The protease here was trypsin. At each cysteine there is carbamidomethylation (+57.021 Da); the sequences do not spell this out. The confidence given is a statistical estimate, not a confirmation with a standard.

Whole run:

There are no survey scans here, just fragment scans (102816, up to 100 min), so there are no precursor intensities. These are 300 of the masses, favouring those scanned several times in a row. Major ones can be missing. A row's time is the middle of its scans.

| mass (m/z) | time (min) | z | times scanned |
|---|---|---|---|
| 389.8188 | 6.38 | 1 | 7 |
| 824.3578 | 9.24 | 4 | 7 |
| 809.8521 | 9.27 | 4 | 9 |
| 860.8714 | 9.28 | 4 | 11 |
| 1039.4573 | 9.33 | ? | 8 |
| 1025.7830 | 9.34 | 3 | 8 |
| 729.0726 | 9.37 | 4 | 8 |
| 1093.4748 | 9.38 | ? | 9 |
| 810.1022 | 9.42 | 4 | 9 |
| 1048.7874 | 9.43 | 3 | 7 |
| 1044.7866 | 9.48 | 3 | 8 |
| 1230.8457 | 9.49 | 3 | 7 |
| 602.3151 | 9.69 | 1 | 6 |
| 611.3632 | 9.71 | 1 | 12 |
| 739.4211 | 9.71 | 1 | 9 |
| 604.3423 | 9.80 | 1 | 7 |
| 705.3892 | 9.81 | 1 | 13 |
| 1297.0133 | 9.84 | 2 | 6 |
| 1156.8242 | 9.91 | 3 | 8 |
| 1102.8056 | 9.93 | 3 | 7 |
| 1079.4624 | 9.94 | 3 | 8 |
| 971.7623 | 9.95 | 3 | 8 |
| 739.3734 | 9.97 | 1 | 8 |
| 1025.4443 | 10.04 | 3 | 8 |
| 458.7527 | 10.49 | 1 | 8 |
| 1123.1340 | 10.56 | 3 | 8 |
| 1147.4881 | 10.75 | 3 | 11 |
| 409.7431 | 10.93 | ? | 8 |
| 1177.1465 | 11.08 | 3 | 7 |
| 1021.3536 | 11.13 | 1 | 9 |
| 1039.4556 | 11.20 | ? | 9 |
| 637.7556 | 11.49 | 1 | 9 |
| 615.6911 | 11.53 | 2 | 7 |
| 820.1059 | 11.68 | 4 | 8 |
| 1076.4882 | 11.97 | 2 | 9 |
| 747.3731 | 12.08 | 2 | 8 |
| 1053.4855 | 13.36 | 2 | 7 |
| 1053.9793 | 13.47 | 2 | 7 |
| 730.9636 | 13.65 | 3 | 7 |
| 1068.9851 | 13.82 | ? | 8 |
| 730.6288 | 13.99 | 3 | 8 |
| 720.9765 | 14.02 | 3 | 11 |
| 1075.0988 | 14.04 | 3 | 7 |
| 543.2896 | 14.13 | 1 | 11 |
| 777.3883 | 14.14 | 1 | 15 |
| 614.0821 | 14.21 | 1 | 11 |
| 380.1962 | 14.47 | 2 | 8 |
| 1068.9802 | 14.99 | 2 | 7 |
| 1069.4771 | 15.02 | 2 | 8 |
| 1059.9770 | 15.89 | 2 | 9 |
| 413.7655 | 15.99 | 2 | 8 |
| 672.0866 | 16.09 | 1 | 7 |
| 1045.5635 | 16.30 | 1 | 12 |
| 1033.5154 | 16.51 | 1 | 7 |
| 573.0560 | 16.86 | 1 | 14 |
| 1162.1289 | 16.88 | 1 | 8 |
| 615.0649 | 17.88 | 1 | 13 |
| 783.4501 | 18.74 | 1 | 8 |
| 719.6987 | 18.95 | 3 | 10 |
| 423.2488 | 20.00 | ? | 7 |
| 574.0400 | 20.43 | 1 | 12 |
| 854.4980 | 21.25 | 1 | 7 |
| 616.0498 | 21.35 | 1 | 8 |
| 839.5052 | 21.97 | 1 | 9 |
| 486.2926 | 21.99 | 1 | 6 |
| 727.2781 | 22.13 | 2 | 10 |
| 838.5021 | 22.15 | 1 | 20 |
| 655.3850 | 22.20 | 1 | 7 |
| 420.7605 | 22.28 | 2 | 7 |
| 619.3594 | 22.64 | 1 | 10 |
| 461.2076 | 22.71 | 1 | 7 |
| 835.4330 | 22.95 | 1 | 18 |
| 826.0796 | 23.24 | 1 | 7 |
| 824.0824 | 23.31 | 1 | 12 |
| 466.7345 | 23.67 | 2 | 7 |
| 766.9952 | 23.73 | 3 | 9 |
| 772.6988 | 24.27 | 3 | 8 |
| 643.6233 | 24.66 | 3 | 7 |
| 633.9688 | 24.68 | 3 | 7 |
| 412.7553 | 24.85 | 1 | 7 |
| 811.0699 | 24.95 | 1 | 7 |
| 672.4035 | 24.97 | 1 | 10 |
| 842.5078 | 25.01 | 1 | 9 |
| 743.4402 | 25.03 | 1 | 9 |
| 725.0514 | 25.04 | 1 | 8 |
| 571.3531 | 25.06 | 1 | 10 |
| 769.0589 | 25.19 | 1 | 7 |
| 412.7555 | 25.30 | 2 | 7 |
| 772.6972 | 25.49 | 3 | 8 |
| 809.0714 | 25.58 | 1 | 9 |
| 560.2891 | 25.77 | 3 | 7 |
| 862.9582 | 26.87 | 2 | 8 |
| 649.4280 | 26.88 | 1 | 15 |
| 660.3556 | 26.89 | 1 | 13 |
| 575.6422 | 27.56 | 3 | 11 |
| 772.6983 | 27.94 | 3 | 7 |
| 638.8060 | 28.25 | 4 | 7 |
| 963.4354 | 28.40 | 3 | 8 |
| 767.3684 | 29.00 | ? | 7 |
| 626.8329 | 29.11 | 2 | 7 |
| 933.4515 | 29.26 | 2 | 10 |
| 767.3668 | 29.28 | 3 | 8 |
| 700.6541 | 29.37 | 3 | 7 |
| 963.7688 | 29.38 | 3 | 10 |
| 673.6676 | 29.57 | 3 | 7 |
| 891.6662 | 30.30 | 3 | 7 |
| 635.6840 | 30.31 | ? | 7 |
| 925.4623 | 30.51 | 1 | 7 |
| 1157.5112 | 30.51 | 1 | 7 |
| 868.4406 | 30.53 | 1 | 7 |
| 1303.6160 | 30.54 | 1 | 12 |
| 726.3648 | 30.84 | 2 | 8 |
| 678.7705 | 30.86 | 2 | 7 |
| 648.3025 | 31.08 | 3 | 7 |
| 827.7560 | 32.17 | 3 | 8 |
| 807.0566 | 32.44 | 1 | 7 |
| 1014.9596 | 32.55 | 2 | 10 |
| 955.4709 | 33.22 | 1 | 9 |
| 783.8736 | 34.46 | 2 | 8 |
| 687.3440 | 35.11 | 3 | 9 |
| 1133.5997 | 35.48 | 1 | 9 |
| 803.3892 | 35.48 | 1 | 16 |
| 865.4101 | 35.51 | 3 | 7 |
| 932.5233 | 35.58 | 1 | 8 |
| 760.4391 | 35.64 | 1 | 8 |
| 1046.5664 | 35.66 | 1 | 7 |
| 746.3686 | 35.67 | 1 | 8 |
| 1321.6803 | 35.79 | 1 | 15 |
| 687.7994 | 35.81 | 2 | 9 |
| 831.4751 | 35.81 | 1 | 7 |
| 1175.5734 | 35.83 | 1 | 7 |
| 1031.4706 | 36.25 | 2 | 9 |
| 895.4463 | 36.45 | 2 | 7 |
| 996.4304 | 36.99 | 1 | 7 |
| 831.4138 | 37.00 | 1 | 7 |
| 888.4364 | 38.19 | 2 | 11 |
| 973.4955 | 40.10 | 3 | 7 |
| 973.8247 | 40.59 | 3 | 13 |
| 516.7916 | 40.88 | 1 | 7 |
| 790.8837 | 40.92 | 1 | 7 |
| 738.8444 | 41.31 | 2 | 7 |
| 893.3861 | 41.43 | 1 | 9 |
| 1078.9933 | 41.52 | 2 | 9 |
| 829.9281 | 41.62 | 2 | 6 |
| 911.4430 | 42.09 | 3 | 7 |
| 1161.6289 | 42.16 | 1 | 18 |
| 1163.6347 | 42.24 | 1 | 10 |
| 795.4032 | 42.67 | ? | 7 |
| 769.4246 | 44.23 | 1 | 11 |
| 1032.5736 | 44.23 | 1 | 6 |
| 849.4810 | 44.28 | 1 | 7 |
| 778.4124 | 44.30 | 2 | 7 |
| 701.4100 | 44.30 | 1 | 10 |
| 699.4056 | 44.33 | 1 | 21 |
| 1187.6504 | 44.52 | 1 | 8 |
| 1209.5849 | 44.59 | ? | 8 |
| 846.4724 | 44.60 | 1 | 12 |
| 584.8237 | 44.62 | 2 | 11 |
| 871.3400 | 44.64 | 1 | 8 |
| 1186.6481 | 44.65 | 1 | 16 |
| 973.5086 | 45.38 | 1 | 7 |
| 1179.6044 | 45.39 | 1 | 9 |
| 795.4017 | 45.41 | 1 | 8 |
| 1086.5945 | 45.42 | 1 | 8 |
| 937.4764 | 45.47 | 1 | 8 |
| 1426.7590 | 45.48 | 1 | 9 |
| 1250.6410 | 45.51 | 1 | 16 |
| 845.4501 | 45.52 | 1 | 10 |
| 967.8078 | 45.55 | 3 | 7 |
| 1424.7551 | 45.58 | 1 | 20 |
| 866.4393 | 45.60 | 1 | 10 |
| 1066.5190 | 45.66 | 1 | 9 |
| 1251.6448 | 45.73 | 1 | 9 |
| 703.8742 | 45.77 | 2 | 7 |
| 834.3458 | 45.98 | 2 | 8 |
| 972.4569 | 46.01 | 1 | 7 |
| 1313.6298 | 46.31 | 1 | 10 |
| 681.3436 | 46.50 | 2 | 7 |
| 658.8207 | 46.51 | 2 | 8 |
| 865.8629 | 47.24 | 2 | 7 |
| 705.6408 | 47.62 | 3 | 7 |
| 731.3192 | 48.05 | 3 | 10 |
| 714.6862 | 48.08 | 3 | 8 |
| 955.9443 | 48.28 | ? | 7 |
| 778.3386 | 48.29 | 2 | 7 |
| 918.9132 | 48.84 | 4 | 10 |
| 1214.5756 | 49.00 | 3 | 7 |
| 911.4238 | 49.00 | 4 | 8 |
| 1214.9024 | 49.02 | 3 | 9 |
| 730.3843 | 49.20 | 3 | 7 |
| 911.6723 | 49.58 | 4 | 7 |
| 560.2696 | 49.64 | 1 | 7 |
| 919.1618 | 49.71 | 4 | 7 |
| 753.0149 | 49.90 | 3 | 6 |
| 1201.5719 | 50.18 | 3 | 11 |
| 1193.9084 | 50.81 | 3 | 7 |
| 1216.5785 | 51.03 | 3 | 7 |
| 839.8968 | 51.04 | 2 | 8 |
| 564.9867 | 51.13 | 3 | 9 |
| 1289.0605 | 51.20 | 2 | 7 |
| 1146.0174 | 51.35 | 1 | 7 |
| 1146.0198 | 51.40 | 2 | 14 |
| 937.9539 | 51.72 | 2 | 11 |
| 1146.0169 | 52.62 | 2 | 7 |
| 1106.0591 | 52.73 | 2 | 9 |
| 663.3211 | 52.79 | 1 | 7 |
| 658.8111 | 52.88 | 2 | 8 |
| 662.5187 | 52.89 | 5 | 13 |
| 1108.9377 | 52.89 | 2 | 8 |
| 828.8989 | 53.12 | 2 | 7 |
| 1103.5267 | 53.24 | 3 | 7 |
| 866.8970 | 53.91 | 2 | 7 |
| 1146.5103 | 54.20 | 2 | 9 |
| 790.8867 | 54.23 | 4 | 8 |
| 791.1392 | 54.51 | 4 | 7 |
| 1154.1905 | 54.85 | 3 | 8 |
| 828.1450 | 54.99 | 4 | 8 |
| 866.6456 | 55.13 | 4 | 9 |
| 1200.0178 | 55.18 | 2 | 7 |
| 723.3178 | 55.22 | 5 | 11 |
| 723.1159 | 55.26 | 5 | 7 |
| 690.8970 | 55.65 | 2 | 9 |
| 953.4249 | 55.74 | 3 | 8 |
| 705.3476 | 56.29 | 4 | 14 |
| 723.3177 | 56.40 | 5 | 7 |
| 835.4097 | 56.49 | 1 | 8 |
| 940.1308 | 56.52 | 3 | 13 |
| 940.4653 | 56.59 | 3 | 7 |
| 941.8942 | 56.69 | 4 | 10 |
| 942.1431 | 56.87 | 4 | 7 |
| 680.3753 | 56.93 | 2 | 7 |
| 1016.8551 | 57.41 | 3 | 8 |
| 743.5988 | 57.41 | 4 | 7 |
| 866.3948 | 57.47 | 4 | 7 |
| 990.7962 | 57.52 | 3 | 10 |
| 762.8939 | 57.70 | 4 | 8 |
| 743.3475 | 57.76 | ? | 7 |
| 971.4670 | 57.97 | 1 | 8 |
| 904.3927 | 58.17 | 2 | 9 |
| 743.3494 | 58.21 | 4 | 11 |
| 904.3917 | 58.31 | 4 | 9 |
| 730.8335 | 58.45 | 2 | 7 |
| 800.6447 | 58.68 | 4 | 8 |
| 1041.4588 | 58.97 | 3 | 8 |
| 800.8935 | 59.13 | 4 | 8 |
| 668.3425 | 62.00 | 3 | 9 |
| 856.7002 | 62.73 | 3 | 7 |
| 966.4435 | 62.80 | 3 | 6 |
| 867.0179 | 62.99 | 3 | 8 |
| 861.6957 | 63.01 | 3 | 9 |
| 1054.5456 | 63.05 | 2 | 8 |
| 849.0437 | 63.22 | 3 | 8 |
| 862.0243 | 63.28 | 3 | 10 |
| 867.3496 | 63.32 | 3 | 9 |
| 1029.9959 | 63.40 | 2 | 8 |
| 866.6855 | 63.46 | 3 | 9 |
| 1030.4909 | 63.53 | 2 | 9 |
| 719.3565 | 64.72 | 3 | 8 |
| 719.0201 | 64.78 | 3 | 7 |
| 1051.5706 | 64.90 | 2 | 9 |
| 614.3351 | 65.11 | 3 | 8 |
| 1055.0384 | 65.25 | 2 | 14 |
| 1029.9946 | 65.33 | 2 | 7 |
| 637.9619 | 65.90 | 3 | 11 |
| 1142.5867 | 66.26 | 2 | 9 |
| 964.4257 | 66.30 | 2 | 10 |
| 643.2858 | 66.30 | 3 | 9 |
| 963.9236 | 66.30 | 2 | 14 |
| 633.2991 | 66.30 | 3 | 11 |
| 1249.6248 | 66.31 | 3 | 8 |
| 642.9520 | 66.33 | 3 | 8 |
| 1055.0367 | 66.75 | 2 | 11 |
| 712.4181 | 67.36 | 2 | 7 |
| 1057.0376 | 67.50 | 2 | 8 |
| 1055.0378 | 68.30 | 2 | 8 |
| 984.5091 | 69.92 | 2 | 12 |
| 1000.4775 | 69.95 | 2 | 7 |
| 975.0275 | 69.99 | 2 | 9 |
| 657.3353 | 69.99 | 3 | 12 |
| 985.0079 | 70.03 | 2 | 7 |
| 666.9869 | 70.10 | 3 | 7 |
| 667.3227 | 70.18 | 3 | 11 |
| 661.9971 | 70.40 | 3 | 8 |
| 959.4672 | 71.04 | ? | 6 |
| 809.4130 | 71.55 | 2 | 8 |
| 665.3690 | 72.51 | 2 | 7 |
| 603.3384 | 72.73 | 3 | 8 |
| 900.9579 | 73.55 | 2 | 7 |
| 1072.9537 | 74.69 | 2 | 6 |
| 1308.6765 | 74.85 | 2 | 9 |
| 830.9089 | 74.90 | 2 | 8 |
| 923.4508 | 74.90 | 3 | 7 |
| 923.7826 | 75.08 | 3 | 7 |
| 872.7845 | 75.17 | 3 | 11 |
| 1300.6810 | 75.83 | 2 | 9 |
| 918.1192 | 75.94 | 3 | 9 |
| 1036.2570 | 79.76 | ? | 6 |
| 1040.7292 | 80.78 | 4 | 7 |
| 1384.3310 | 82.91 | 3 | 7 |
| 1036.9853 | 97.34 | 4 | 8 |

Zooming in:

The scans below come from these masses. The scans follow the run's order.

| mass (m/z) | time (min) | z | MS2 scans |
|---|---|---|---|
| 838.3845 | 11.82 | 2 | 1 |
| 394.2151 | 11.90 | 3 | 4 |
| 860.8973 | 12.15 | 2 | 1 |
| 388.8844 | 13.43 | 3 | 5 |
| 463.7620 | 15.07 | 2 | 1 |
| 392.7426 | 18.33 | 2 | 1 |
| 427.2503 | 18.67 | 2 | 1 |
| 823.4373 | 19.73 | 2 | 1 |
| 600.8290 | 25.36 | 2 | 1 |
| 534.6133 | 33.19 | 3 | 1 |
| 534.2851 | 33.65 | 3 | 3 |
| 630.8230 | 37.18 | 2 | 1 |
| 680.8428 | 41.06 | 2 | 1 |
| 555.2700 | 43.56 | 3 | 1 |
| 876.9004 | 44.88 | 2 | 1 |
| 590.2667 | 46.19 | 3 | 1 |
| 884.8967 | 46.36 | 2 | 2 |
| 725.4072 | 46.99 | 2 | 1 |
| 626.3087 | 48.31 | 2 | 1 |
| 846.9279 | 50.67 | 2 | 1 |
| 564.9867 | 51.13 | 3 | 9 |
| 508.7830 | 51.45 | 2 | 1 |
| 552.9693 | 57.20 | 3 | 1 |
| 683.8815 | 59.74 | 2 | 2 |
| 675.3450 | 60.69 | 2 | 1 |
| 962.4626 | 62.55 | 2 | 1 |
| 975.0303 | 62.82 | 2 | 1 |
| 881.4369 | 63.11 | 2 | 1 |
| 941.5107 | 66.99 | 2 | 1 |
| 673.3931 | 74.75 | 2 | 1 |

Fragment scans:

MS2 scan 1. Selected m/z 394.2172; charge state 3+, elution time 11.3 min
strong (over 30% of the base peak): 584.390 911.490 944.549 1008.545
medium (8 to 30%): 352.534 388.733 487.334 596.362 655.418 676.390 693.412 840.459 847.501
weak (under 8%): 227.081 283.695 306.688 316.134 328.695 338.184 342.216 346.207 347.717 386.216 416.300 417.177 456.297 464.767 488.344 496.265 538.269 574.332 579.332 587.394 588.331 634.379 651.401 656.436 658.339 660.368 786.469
Peptide call: none found

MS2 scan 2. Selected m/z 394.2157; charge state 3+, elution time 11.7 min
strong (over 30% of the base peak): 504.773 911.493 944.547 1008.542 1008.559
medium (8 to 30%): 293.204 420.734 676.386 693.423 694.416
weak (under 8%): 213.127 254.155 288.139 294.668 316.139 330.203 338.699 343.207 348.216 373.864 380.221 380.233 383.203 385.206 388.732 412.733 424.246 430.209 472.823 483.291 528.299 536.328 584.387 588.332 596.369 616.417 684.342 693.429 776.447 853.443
Peptide call: ATPAM[Oxidation]PPARPR (0.99)
Peak labels: 338.699 is y6-NH3^2+; 388.732 is y7-CH4SO^2+; 420.734 is y7^2+; 504.773 is y9^2+; 596.369 is y5; 676.386 is y6-NH3; 693.423 is y6; 911.493 is y8; 944.547 is y9-CH4SO; 1008.542 is y9

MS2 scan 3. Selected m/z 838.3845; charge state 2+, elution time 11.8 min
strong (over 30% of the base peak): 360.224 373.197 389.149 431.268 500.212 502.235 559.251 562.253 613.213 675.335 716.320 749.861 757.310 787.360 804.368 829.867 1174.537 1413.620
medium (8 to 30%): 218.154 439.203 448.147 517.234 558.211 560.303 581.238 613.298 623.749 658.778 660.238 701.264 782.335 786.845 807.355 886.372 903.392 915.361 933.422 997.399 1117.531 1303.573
Peptide call: LMQEGGQQEDEAAAAK (0.99)
Peak labels: 218.154 is y2; 360.224 is y4; 373.197 is b3; 389.149 is int. MQE; 431.268 is y5; 502.235 is b4; 559.251 is b5; 560.303 is y6; 675.335 is y7; 716.320 is y14^2+; 787.360 is y8-NH3; 804.368 is y8; 829.867 is precursor-NH3^2+; 1117.531 is y11; 1174.537 is y12; 1303.573 is y13; 1413.620 is y14-H2O

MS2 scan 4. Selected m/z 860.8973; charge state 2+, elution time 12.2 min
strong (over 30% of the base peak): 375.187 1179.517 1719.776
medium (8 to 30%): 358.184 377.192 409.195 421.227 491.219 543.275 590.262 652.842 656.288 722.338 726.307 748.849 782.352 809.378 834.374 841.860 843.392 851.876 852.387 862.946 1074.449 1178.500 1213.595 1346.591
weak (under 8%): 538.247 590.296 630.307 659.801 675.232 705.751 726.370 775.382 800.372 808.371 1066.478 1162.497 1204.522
Peptide call: KGMSSVGQDNSSPAPATS (0.99)
Peak labels: 375.187 is y4; 491.219 is b5; 543.275 is y6; 590.296 is b6; 630.307 is y7; 722.338 is b15^2+; 748.849 is b16-H2O^2+; 775.382 is b8; 808.371 is b17^2+; 851.876 is precursor-H2O^2+; 852.387 is precursor-NH3^2+; 1074.449 is y11; 1178.500 is b12; 1346.591 is b14

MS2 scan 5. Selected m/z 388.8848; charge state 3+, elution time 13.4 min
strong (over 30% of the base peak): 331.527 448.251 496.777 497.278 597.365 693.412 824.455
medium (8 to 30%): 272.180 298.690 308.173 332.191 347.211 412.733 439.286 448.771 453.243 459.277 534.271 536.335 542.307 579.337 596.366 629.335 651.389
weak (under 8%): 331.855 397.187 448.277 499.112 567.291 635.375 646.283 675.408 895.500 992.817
Relative to scan 2, the neutral mass is about 15.99 Da lighter. Shared peaks include scan 2's y5 and y6. Moved by the same mass, divided by the ion's charge: that scan's y7^2+ to 412.733, y8 to 895.500, y9^2+ to 496.777.
Peptide call: ATPAMPPARPR (0.99)
Peak labels: 298.690 is y5^2+; 347.211 is y6^2+; 412.733 is y7^2+; 448.251 is y8^2+; 496.777 is y9^2+; 497.278 is y9^2+ 13C; 579.337 is y5-NH3; 596.366 is y5; 693.412 is y6; 824.455 is y7; 895.500 is y8

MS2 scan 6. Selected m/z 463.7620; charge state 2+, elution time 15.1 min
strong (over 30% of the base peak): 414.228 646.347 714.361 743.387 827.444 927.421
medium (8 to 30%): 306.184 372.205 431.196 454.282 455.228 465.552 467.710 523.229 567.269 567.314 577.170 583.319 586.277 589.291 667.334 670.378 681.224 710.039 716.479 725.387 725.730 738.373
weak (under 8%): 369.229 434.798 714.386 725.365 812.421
Peptide call: VLMEAVHK (0.85)
Peak labels: 414.228 is y7^2+; 431.196 is int. MEAV; 454.282 is y4; 455.228 is b4-H2O; 583.319 is y5; 714.361 is y6; 827.444 is y7

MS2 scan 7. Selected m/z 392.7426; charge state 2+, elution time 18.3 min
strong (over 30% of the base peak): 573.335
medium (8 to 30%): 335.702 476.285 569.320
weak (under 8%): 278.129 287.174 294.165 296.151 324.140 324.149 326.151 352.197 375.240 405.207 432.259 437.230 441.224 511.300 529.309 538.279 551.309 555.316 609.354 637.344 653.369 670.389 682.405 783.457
Peptide call: LPPTLSR via the M+1 peak (0.50); else IPPTLSR via the M+1 peak (0.50)
Peak labels, assuming the first: 287.174 is y5^2+; 335.702 is y6^2+; 375.240 is y3; 476.285 is y4; 555.316 is y5-H2O; 573.335 is y5; 609.354 is b6; 653.369 is y6-NH3; 670.389 is y6

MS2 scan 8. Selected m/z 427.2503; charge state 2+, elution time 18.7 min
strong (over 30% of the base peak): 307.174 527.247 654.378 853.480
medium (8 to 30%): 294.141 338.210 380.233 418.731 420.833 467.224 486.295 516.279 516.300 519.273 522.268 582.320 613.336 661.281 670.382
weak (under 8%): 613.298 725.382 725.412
Peptide call: no confident match

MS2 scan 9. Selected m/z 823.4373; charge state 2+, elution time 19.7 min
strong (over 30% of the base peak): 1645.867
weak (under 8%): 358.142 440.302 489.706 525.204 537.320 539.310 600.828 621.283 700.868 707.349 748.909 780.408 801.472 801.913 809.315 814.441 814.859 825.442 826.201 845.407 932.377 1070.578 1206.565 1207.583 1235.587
Peptide call: AVIRPYTPTSANEAR (0.60)
Peak labels: 440.302 is b4; 700.868 is b13^2+; 801.472 is b7; 814.441 is precursor-H2O^2+; 845.407 is y8; 1206.565 is y11

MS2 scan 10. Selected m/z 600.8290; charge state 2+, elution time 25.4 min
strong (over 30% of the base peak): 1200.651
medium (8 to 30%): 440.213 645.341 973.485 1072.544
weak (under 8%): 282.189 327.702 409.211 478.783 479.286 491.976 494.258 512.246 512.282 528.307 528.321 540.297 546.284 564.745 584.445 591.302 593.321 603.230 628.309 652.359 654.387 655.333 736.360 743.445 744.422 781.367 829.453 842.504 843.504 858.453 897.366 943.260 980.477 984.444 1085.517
Peptide call: KVDNVVNWAR (0.99)
Peak labels: 440.213 is b4-NH3; 546.284 is y4; 628.309 is y5-NH3; 645.341 is y5; 744.422 is y6; 858.453 is y7; 973.485 is y8; 1072.544 is y9; 1200.651 is precursor

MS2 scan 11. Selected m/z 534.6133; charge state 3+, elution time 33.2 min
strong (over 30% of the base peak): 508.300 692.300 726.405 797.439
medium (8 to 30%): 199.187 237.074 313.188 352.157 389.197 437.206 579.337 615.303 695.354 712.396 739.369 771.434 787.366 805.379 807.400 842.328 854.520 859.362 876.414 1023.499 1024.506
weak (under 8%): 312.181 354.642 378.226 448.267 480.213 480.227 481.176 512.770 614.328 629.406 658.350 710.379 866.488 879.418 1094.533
Peptide call: DHVQPN[Deamidated]LAFAPVHR (0.95)
Peak labels: 312.181 is y2; 352.157 is b3; 480.227 is b4; 508.300 is y4; 579.337 is y5; 692.300 is b6; 726.405 is y6; 787.366 is b7-H2O; 797.439 is y7; 805.379 is b7; 876.414 is b8; 1023.499 is b9; 1024.506 is b9 13C; 1094.533 is b10

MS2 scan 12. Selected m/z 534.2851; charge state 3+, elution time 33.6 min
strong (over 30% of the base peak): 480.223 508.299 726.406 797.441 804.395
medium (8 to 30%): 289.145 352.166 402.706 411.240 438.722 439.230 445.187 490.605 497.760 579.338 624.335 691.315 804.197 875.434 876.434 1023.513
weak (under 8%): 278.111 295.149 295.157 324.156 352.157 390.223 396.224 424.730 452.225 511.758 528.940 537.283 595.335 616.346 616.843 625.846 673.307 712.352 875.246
Relative to scan 11, the neutral mass is about 0.98 Da lighter. Recurring here: scan 11's b3, b4, y4, y5, y6 and y7. Moved by the same mass: that scan's b6 to 691.315, b7 to 804.395, b8 to 875.434.
Peptide call: DHVQPNLAFAPVHR (0.99)
Peak labels: 289.145 is b5^2+; 295.149 is y2-NH3; 352.166 is b3; 396.224 is int. PNLA; 402.706 is b7^2+; 411.240 is y3; 439.230 is int. VQPN; 452.225 is a4; 480.223 is b4; 508.299 is y4; 511.758 is b9^2+; 579.338 is y5; 673.307 is b6-H2O; 691.315 is b6; 726.406 is y6; 797.441 is y7; 804.395 is b7; 875.434 is b8

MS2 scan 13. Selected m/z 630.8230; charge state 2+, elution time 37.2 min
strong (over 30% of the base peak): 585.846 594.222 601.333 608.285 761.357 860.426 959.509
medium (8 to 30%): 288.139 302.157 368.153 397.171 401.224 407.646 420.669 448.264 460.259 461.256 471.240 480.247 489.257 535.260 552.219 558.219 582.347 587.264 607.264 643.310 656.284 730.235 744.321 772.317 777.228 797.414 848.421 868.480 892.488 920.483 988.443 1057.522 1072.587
Peptide call: GMLVVCGPSGVGK (0.99)
Peak labels: 302.157 is b3; 401.224 is b4; 471.240 is y10-H2O^2+; 480.247 is y10^2+; 601.333 is y7; 744.321 is y8-NH3; 761.357 is y8; 860.426 is y9; 959.509 is y10; 1057.522 is b11; 1072.587 is y11

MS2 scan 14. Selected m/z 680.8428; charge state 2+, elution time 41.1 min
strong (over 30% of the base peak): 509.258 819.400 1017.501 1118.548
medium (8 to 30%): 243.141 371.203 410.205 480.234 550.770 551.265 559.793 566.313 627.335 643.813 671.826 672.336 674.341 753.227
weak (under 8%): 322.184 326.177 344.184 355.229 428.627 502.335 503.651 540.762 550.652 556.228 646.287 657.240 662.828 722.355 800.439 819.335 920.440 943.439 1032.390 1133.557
Peptide call: ELTPTPDDAVFR (0.99)
Peak labels: 322.184 is y2; 326.177 is b3-H2O; 344.184 is b3; 410.205 is y7^2+; 509.258 is y9^2+; 550.770 is y10-H2O^2+; 551.265 is y10-NH3^2+; 671.826 is precursor-H2O^2+; 672.336 is precursor-NH3^2+; 722.355 is y6; 819.400 is y7; 920.440 is y8; 1017.501 is y9; 1118.548 is y10

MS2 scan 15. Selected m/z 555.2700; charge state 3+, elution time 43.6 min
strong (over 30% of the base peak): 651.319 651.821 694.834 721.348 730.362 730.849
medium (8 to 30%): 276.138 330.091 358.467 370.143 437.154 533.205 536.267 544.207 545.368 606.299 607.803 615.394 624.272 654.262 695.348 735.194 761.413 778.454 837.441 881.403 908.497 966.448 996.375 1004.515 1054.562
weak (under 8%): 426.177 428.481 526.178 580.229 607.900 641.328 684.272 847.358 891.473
Peptide call: GFASSCFEYALQKR (0.99)
Peak labels: 276.138 is b3; 607.803 is y9^2+; 615.394 is y5; 651.319 is y10^2+; 651.821 is y10^2+ 13C; 694.834 is y11^2+; 721.348 is y12-H2O^2+; 730.362 is y12^2+; 778.454 is y6; 1054.562 is y8

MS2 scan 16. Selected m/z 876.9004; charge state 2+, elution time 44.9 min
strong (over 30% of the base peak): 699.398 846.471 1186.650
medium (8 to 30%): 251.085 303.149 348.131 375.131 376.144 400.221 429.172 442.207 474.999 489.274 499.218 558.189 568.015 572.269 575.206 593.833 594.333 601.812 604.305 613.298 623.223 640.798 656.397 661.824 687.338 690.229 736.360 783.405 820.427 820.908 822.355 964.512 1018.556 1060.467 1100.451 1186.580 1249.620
Peptide call: DMQEACVVDNYALPK (0.90)
Peak labels: 375.131 is b3; 558.189 is b5-NH3; 575.206 is b5; 820.427 is y7; 1018.556 is y9; 1249.620 is y11

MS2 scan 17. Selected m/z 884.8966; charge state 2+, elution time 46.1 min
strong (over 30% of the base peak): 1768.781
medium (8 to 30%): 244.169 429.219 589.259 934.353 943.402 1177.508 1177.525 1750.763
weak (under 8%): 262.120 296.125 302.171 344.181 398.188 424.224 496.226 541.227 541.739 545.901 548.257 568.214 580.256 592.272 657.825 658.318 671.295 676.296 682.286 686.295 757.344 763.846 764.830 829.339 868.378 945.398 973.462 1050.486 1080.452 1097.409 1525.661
Peptide call: EIWYPHGGFYCDPK (0.99)
Peak labels: 244.169 is y2; 262.120 is int. GGF; 429.219 is b3; 496.226 is int. PHGGF; 580.256 is y10-H2O^2+; 589.259 is y10^2+; 592.272 is b4; 682.286 is y5; 829.339 is y6; 868.378 is y7-H2O; 943.402 is y8; 1080.452 is y9; 1177.508 is y10; 1768.781 is precursor

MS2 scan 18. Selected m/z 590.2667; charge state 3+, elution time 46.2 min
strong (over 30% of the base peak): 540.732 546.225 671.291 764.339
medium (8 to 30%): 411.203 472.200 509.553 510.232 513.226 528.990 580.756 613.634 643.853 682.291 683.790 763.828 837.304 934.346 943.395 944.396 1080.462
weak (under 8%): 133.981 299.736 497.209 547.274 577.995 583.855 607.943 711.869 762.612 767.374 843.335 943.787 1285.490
Same neutral mass as scan 17, in a different charge state and at about the same time. The peaks in common include scan 17's y5, y8 and y9.
Peptide call: EIWYPHGGFYCDPK (0.90)
Peak labels: 411.203 is b3-H2O; 472.200 is y8^2+; 509.553 is y12^3+; 540.732 is y9^2+; 580.756 is y10-NH3^2+; 682.291 is y5; 763.828 is y12^2+; 943.395 is y8; 1080.462 is y9

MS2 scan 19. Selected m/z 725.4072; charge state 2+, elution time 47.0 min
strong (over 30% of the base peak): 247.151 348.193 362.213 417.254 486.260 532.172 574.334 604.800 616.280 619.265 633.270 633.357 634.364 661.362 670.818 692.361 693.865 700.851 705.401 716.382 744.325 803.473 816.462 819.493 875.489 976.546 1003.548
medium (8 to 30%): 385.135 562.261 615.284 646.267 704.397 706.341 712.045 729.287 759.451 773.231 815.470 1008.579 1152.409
Peptide call: FVTVQTISGTGALR (0.85)
Peak labels: 348.193 is b3; 574.334 is y6; 661.362 is y7; 875.489 is y9; 1003.548 is y10

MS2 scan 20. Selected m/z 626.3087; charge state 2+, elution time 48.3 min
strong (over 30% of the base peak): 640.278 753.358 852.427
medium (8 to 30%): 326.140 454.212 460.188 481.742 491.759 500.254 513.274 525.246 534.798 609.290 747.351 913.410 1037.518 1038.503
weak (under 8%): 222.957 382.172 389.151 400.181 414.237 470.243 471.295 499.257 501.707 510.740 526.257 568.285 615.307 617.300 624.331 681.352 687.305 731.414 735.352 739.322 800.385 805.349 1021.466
Peptide call: DVGQVLDACFK (0.99)
Peak labels: 382.172 is b4-H2O; 400.181 is b4; 454.212 is y3; 460.188 is int. LDAC; 481.742 is y8-H2O^2+; 499.257 is b5; 510.740 is y9-NH3^2+; 525.246 is y4; 617.300 is precursor-H2O^2+; 640.278 is y5; 735.352 is y6-H2O; 753.358 is y6; 852.427 is y7; 1037.518 is y9

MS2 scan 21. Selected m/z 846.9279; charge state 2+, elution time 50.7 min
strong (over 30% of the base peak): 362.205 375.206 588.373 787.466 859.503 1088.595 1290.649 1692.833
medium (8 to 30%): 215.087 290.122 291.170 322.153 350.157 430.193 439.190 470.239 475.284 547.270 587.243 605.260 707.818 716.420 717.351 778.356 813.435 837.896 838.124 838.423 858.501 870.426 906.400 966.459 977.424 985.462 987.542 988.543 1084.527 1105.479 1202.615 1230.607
Peptide call: MTGISDTEAAQLIASGK (0.99)
Peak labels: 215.087 is b2-H2O; 290.122 is b3; 291.170 is y3; 362.205 is y4; 475.284 is y5; 587.243 is b6-H2O; 588.373 is y6; 605.260 is b6; 716.420 is y7; 787.466 is y8; 838.423 is precursor-NH3^2+; 858.501 is y9; 906.400 is b9; 977.424 is b10; 987.542 is y10; 1088.595 is y11; 1105.479 is b11; 1290.649 is y13

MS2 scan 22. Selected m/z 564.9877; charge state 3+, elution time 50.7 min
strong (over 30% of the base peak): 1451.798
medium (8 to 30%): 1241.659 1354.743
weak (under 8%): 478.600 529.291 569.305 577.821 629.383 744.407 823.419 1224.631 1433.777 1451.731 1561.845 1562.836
Peptide call: unidentified

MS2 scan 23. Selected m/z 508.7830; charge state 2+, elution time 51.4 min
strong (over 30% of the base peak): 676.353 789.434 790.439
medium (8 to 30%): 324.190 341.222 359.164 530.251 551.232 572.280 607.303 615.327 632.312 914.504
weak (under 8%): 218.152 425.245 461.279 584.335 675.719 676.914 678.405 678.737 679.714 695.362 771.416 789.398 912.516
Peptide call: no peptide assigned

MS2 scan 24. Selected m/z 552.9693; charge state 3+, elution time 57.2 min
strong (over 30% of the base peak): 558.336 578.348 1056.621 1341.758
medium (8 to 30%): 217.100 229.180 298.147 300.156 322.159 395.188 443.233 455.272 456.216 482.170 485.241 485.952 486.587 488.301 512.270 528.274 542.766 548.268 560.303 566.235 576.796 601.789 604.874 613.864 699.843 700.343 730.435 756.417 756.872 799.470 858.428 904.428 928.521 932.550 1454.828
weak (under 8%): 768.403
Peptide call: DSLDAVKEQLAAQLR (0.99)
Peak labels: 300.156 is int. LDA; 558.336 is y5; 576.796 is b11-H2O^2+; 578.348 is y10^2+; 613.864 is y11^2+; 799.470 is y7; 858.428 is b8; 928.521 is y8; 1056.621 is y9; 1341.758 is y12; 1454.828 is y13

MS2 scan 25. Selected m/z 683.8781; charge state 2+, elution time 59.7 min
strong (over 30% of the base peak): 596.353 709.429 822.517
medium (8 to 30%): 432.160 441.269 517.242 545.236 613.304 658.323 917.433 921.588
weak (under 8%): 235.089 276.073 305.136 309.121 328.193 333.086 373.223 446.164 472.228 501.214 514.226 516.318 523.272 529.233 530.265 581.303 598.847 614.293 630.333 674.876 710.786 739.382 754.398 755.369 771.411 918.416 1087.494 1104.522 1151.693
Peptide call: GCDLVIIPAGVPR (0.90)
Peak labels: 333.086 is b3; 441.269 is int. DLVI; 446.164 is b4; 517.242 is a5; 545.236 is b5; 596.353 is y6; 658.323 is b6; 674.876 is precursor-H2O^2+; 709.429 is y7; 771.411 is b7; 822.517 is y8; 921.588 is y9

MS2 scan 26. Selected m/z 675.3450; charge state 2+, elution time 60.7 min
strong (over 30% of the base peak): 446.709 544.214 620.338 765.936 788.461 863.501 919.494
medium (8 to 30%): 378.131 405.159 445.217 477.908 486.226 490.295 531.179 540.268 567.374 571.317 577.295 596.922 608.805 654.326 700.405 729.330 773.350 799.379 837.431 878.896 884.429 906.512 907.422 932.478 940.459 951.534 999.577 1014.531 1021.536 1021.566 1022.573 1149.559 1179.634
Peptide call: SIDDMLANITTR (0.90)
Peak labels: 490.295 is y4; 544.214 is b5-H2O; 788.461 is y7; 919.494 is y8; 1149.559 is y10

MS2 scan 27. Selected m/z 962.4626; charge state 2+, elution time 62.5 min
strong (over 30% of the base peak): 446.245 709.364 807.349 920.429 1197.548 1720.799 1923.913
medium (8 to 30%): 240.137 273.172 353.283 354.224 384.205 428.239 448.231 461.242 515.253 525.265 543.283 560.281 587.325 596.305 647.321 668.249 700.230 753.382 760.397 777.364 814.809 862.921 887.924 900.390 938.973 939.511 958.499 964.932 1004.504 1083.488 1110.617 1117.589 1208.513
Peptide call: IASVGDAINYICSNPMAK (0.90)
Peak labels: 446.245 is y4; 525.265 is b6-H2O; 543.283 is b6; 560.281 is y5; 596.305 is b7-H2O; 647.321 is y6; 777.364 is y14^2+; 807.349 is y7; 920.429 is y8; 1004.504 is b10; 1083.488 is y9; 1117.589 is b11; 1197.548 is y10

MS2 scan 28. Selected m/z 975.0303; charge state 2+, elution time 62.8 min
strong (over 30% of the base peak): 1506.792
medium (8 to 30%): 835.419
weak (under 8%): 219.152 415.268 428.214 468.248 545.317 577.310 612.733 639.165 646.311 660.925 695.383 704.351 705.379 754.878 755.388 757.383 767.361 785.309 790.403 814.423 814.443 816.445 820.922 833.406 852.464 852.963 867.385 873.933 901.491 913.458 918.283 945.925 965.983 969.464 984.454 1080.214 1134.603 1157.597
Peptide call: FVPVPPEQLQPTNVLDR (0.80)
Peak labels: 219.152 is a2; 468.248 is int. PEQL; 705.379 is y12^2+; 814.443 is y7; 901.491 is y16^2+; 1506.792 is y13

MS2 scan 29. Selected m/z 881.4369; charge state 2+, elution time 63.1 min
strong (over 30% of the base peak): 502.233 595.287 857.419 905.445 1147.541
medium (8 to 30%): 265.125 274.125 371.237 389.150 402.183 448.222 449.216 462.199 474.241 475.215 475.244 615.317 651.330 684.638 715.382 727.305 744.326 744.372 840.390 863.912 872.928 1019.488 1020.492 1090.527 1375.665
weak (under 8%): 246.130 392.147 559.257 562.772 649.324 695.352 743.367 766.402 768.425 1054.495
Peptide call: LCLDLGANPNVFGESR (0.99)
Peak labels: 246.130 is a2; 274.125 is b2; 389.150 is int. CLD; 448.222 is y4; 474.241 is a4; 502.233 is b4; 595.287 is y5; 615.317 is b5; 715.382 is a7; 743.367 is b7; 840.390 is b8-NH3; 857.419 is b8; 872.928 is precursor-NH3^2+; 905.445 is y8; 1019.488 is y9; 1020.492 is y9 13C; 1090.527 is y10; 1147.541 is y11; 1375.665 is y13

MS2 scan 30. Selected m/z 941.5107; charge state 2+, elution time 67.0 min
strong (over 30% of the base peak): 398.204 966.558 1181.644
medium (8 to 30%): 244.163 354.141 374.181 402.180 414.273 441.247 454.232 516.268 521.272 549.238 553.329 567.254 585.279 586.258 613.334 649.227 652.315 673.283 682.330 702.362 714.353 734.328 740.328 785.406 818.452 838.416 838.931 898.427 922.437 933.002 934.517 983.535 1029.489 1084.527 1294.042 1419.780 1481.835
Peptide call: SAGWSIVNTPAGEVVGLPK (0.90)
Peak labels: 244.163 is y2; 374.181 is a4; 402.180 is b4; 414.273 is y4; 898.427 is b9-H2O; 933.002 is precursor-NH3^2+; 966.558 is y10; 1084.527 is b11; 1181.644 is y12

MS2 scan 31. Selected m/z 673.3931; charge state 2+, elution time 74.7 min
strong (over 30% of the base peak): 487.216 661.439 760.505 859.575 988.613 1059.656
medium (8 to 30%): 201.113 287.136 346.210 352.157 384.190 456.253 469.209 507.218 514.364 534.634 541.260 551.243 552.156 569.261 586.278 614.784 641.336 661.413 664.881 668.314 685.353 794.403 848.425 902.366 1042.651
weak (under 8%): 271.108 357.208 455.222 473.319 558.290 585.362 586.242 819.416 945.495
Peptide call: TGQAEVVFLLLR (0.99)
Peak labels: 287.136 is b3; 346.210 is int. VVF; 469.209 is b5-H2O; 487.216 is b5; 514.364 is y4; 558.290 is a6; 569.261 is b6-NH3; 585.362 is y10-H2O^2+; 586.278 is b6; 661.439 is y5; 664.881 is precursor-NH3^2+; 668.314 is b7-NH3; 685.353 is b7; 760.505 is y6; 859.575 is y7; 945.495 is b9; 988.613 is y8; 1059.656 is y9

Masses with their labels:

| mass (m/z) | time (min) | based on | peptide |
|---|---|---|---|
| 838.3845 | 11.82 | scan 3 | LMQEGGQQEDEAAAAK |
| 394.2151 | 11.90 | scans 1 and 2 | ATPAM[Oxidation]PPARPR |
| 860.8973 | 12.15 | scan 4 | KGMSSVGQDNSSPAPATS |
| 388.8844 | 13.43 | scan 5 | ATPAMPPARPR |
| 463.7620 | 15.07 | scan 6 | VLMEAVHK |
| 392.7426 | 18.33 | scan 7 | LPPTLSR via the M+1 peak (I or L uncertain) |
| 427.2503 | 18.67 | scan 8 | unlabelled |
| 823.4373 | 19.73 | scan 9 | AVIRPYTPTSANEAR (uncertain) |
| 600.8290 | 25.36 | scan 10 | KVDNVVNWAR |
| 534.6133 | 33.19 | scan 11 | DHVQPN[Deamidated]LAFAPVHR |
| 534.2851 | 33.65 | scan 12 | DHVQPNLAFAPVHR |
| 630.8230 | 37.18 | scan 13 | GMLVVCGPSGVGK |
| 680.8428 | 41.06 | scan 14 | ELTPTPDDAVFR |
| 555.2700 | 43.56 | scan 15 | GFASSCFEYALQKR |
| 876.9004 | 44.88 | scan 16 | DMQEACVVDNYALPK |
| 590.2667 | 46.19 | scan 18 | EIWYPHGGFYCDPK |
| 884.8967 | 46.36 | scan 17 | EIWYPHGGFYCDPK |
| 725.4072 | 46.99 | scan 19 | FVTVQTISGTGALR |
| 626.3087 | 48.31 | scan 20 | DVGQVLDACFK |
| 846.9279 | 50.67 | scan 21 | MTGISDTEAAQLIASGK |
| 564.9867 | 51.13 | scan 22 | unlabelled |
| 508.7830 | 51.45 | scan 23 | unlabelled |
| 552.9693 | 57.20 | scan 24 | DSLDAVKEQLAAQLR |
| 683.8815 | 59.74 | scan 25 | GCDLVIIPAGVPR |
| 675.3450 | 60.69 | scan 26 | SIDDMLANITTR |
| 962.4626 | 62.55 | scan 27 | IASVGDAINYICSNPMAK |
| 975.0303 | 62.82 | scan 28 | FVPVPPEQLQPTNVLDR (uncertain) |
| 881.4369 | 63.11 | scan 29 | LCLDLGANPNVFGESR |
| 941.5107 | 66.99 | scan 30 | SAGWSIVNTPAGEVVGLPK |
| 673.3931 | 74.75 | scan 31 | TGQAEVVFLLLR |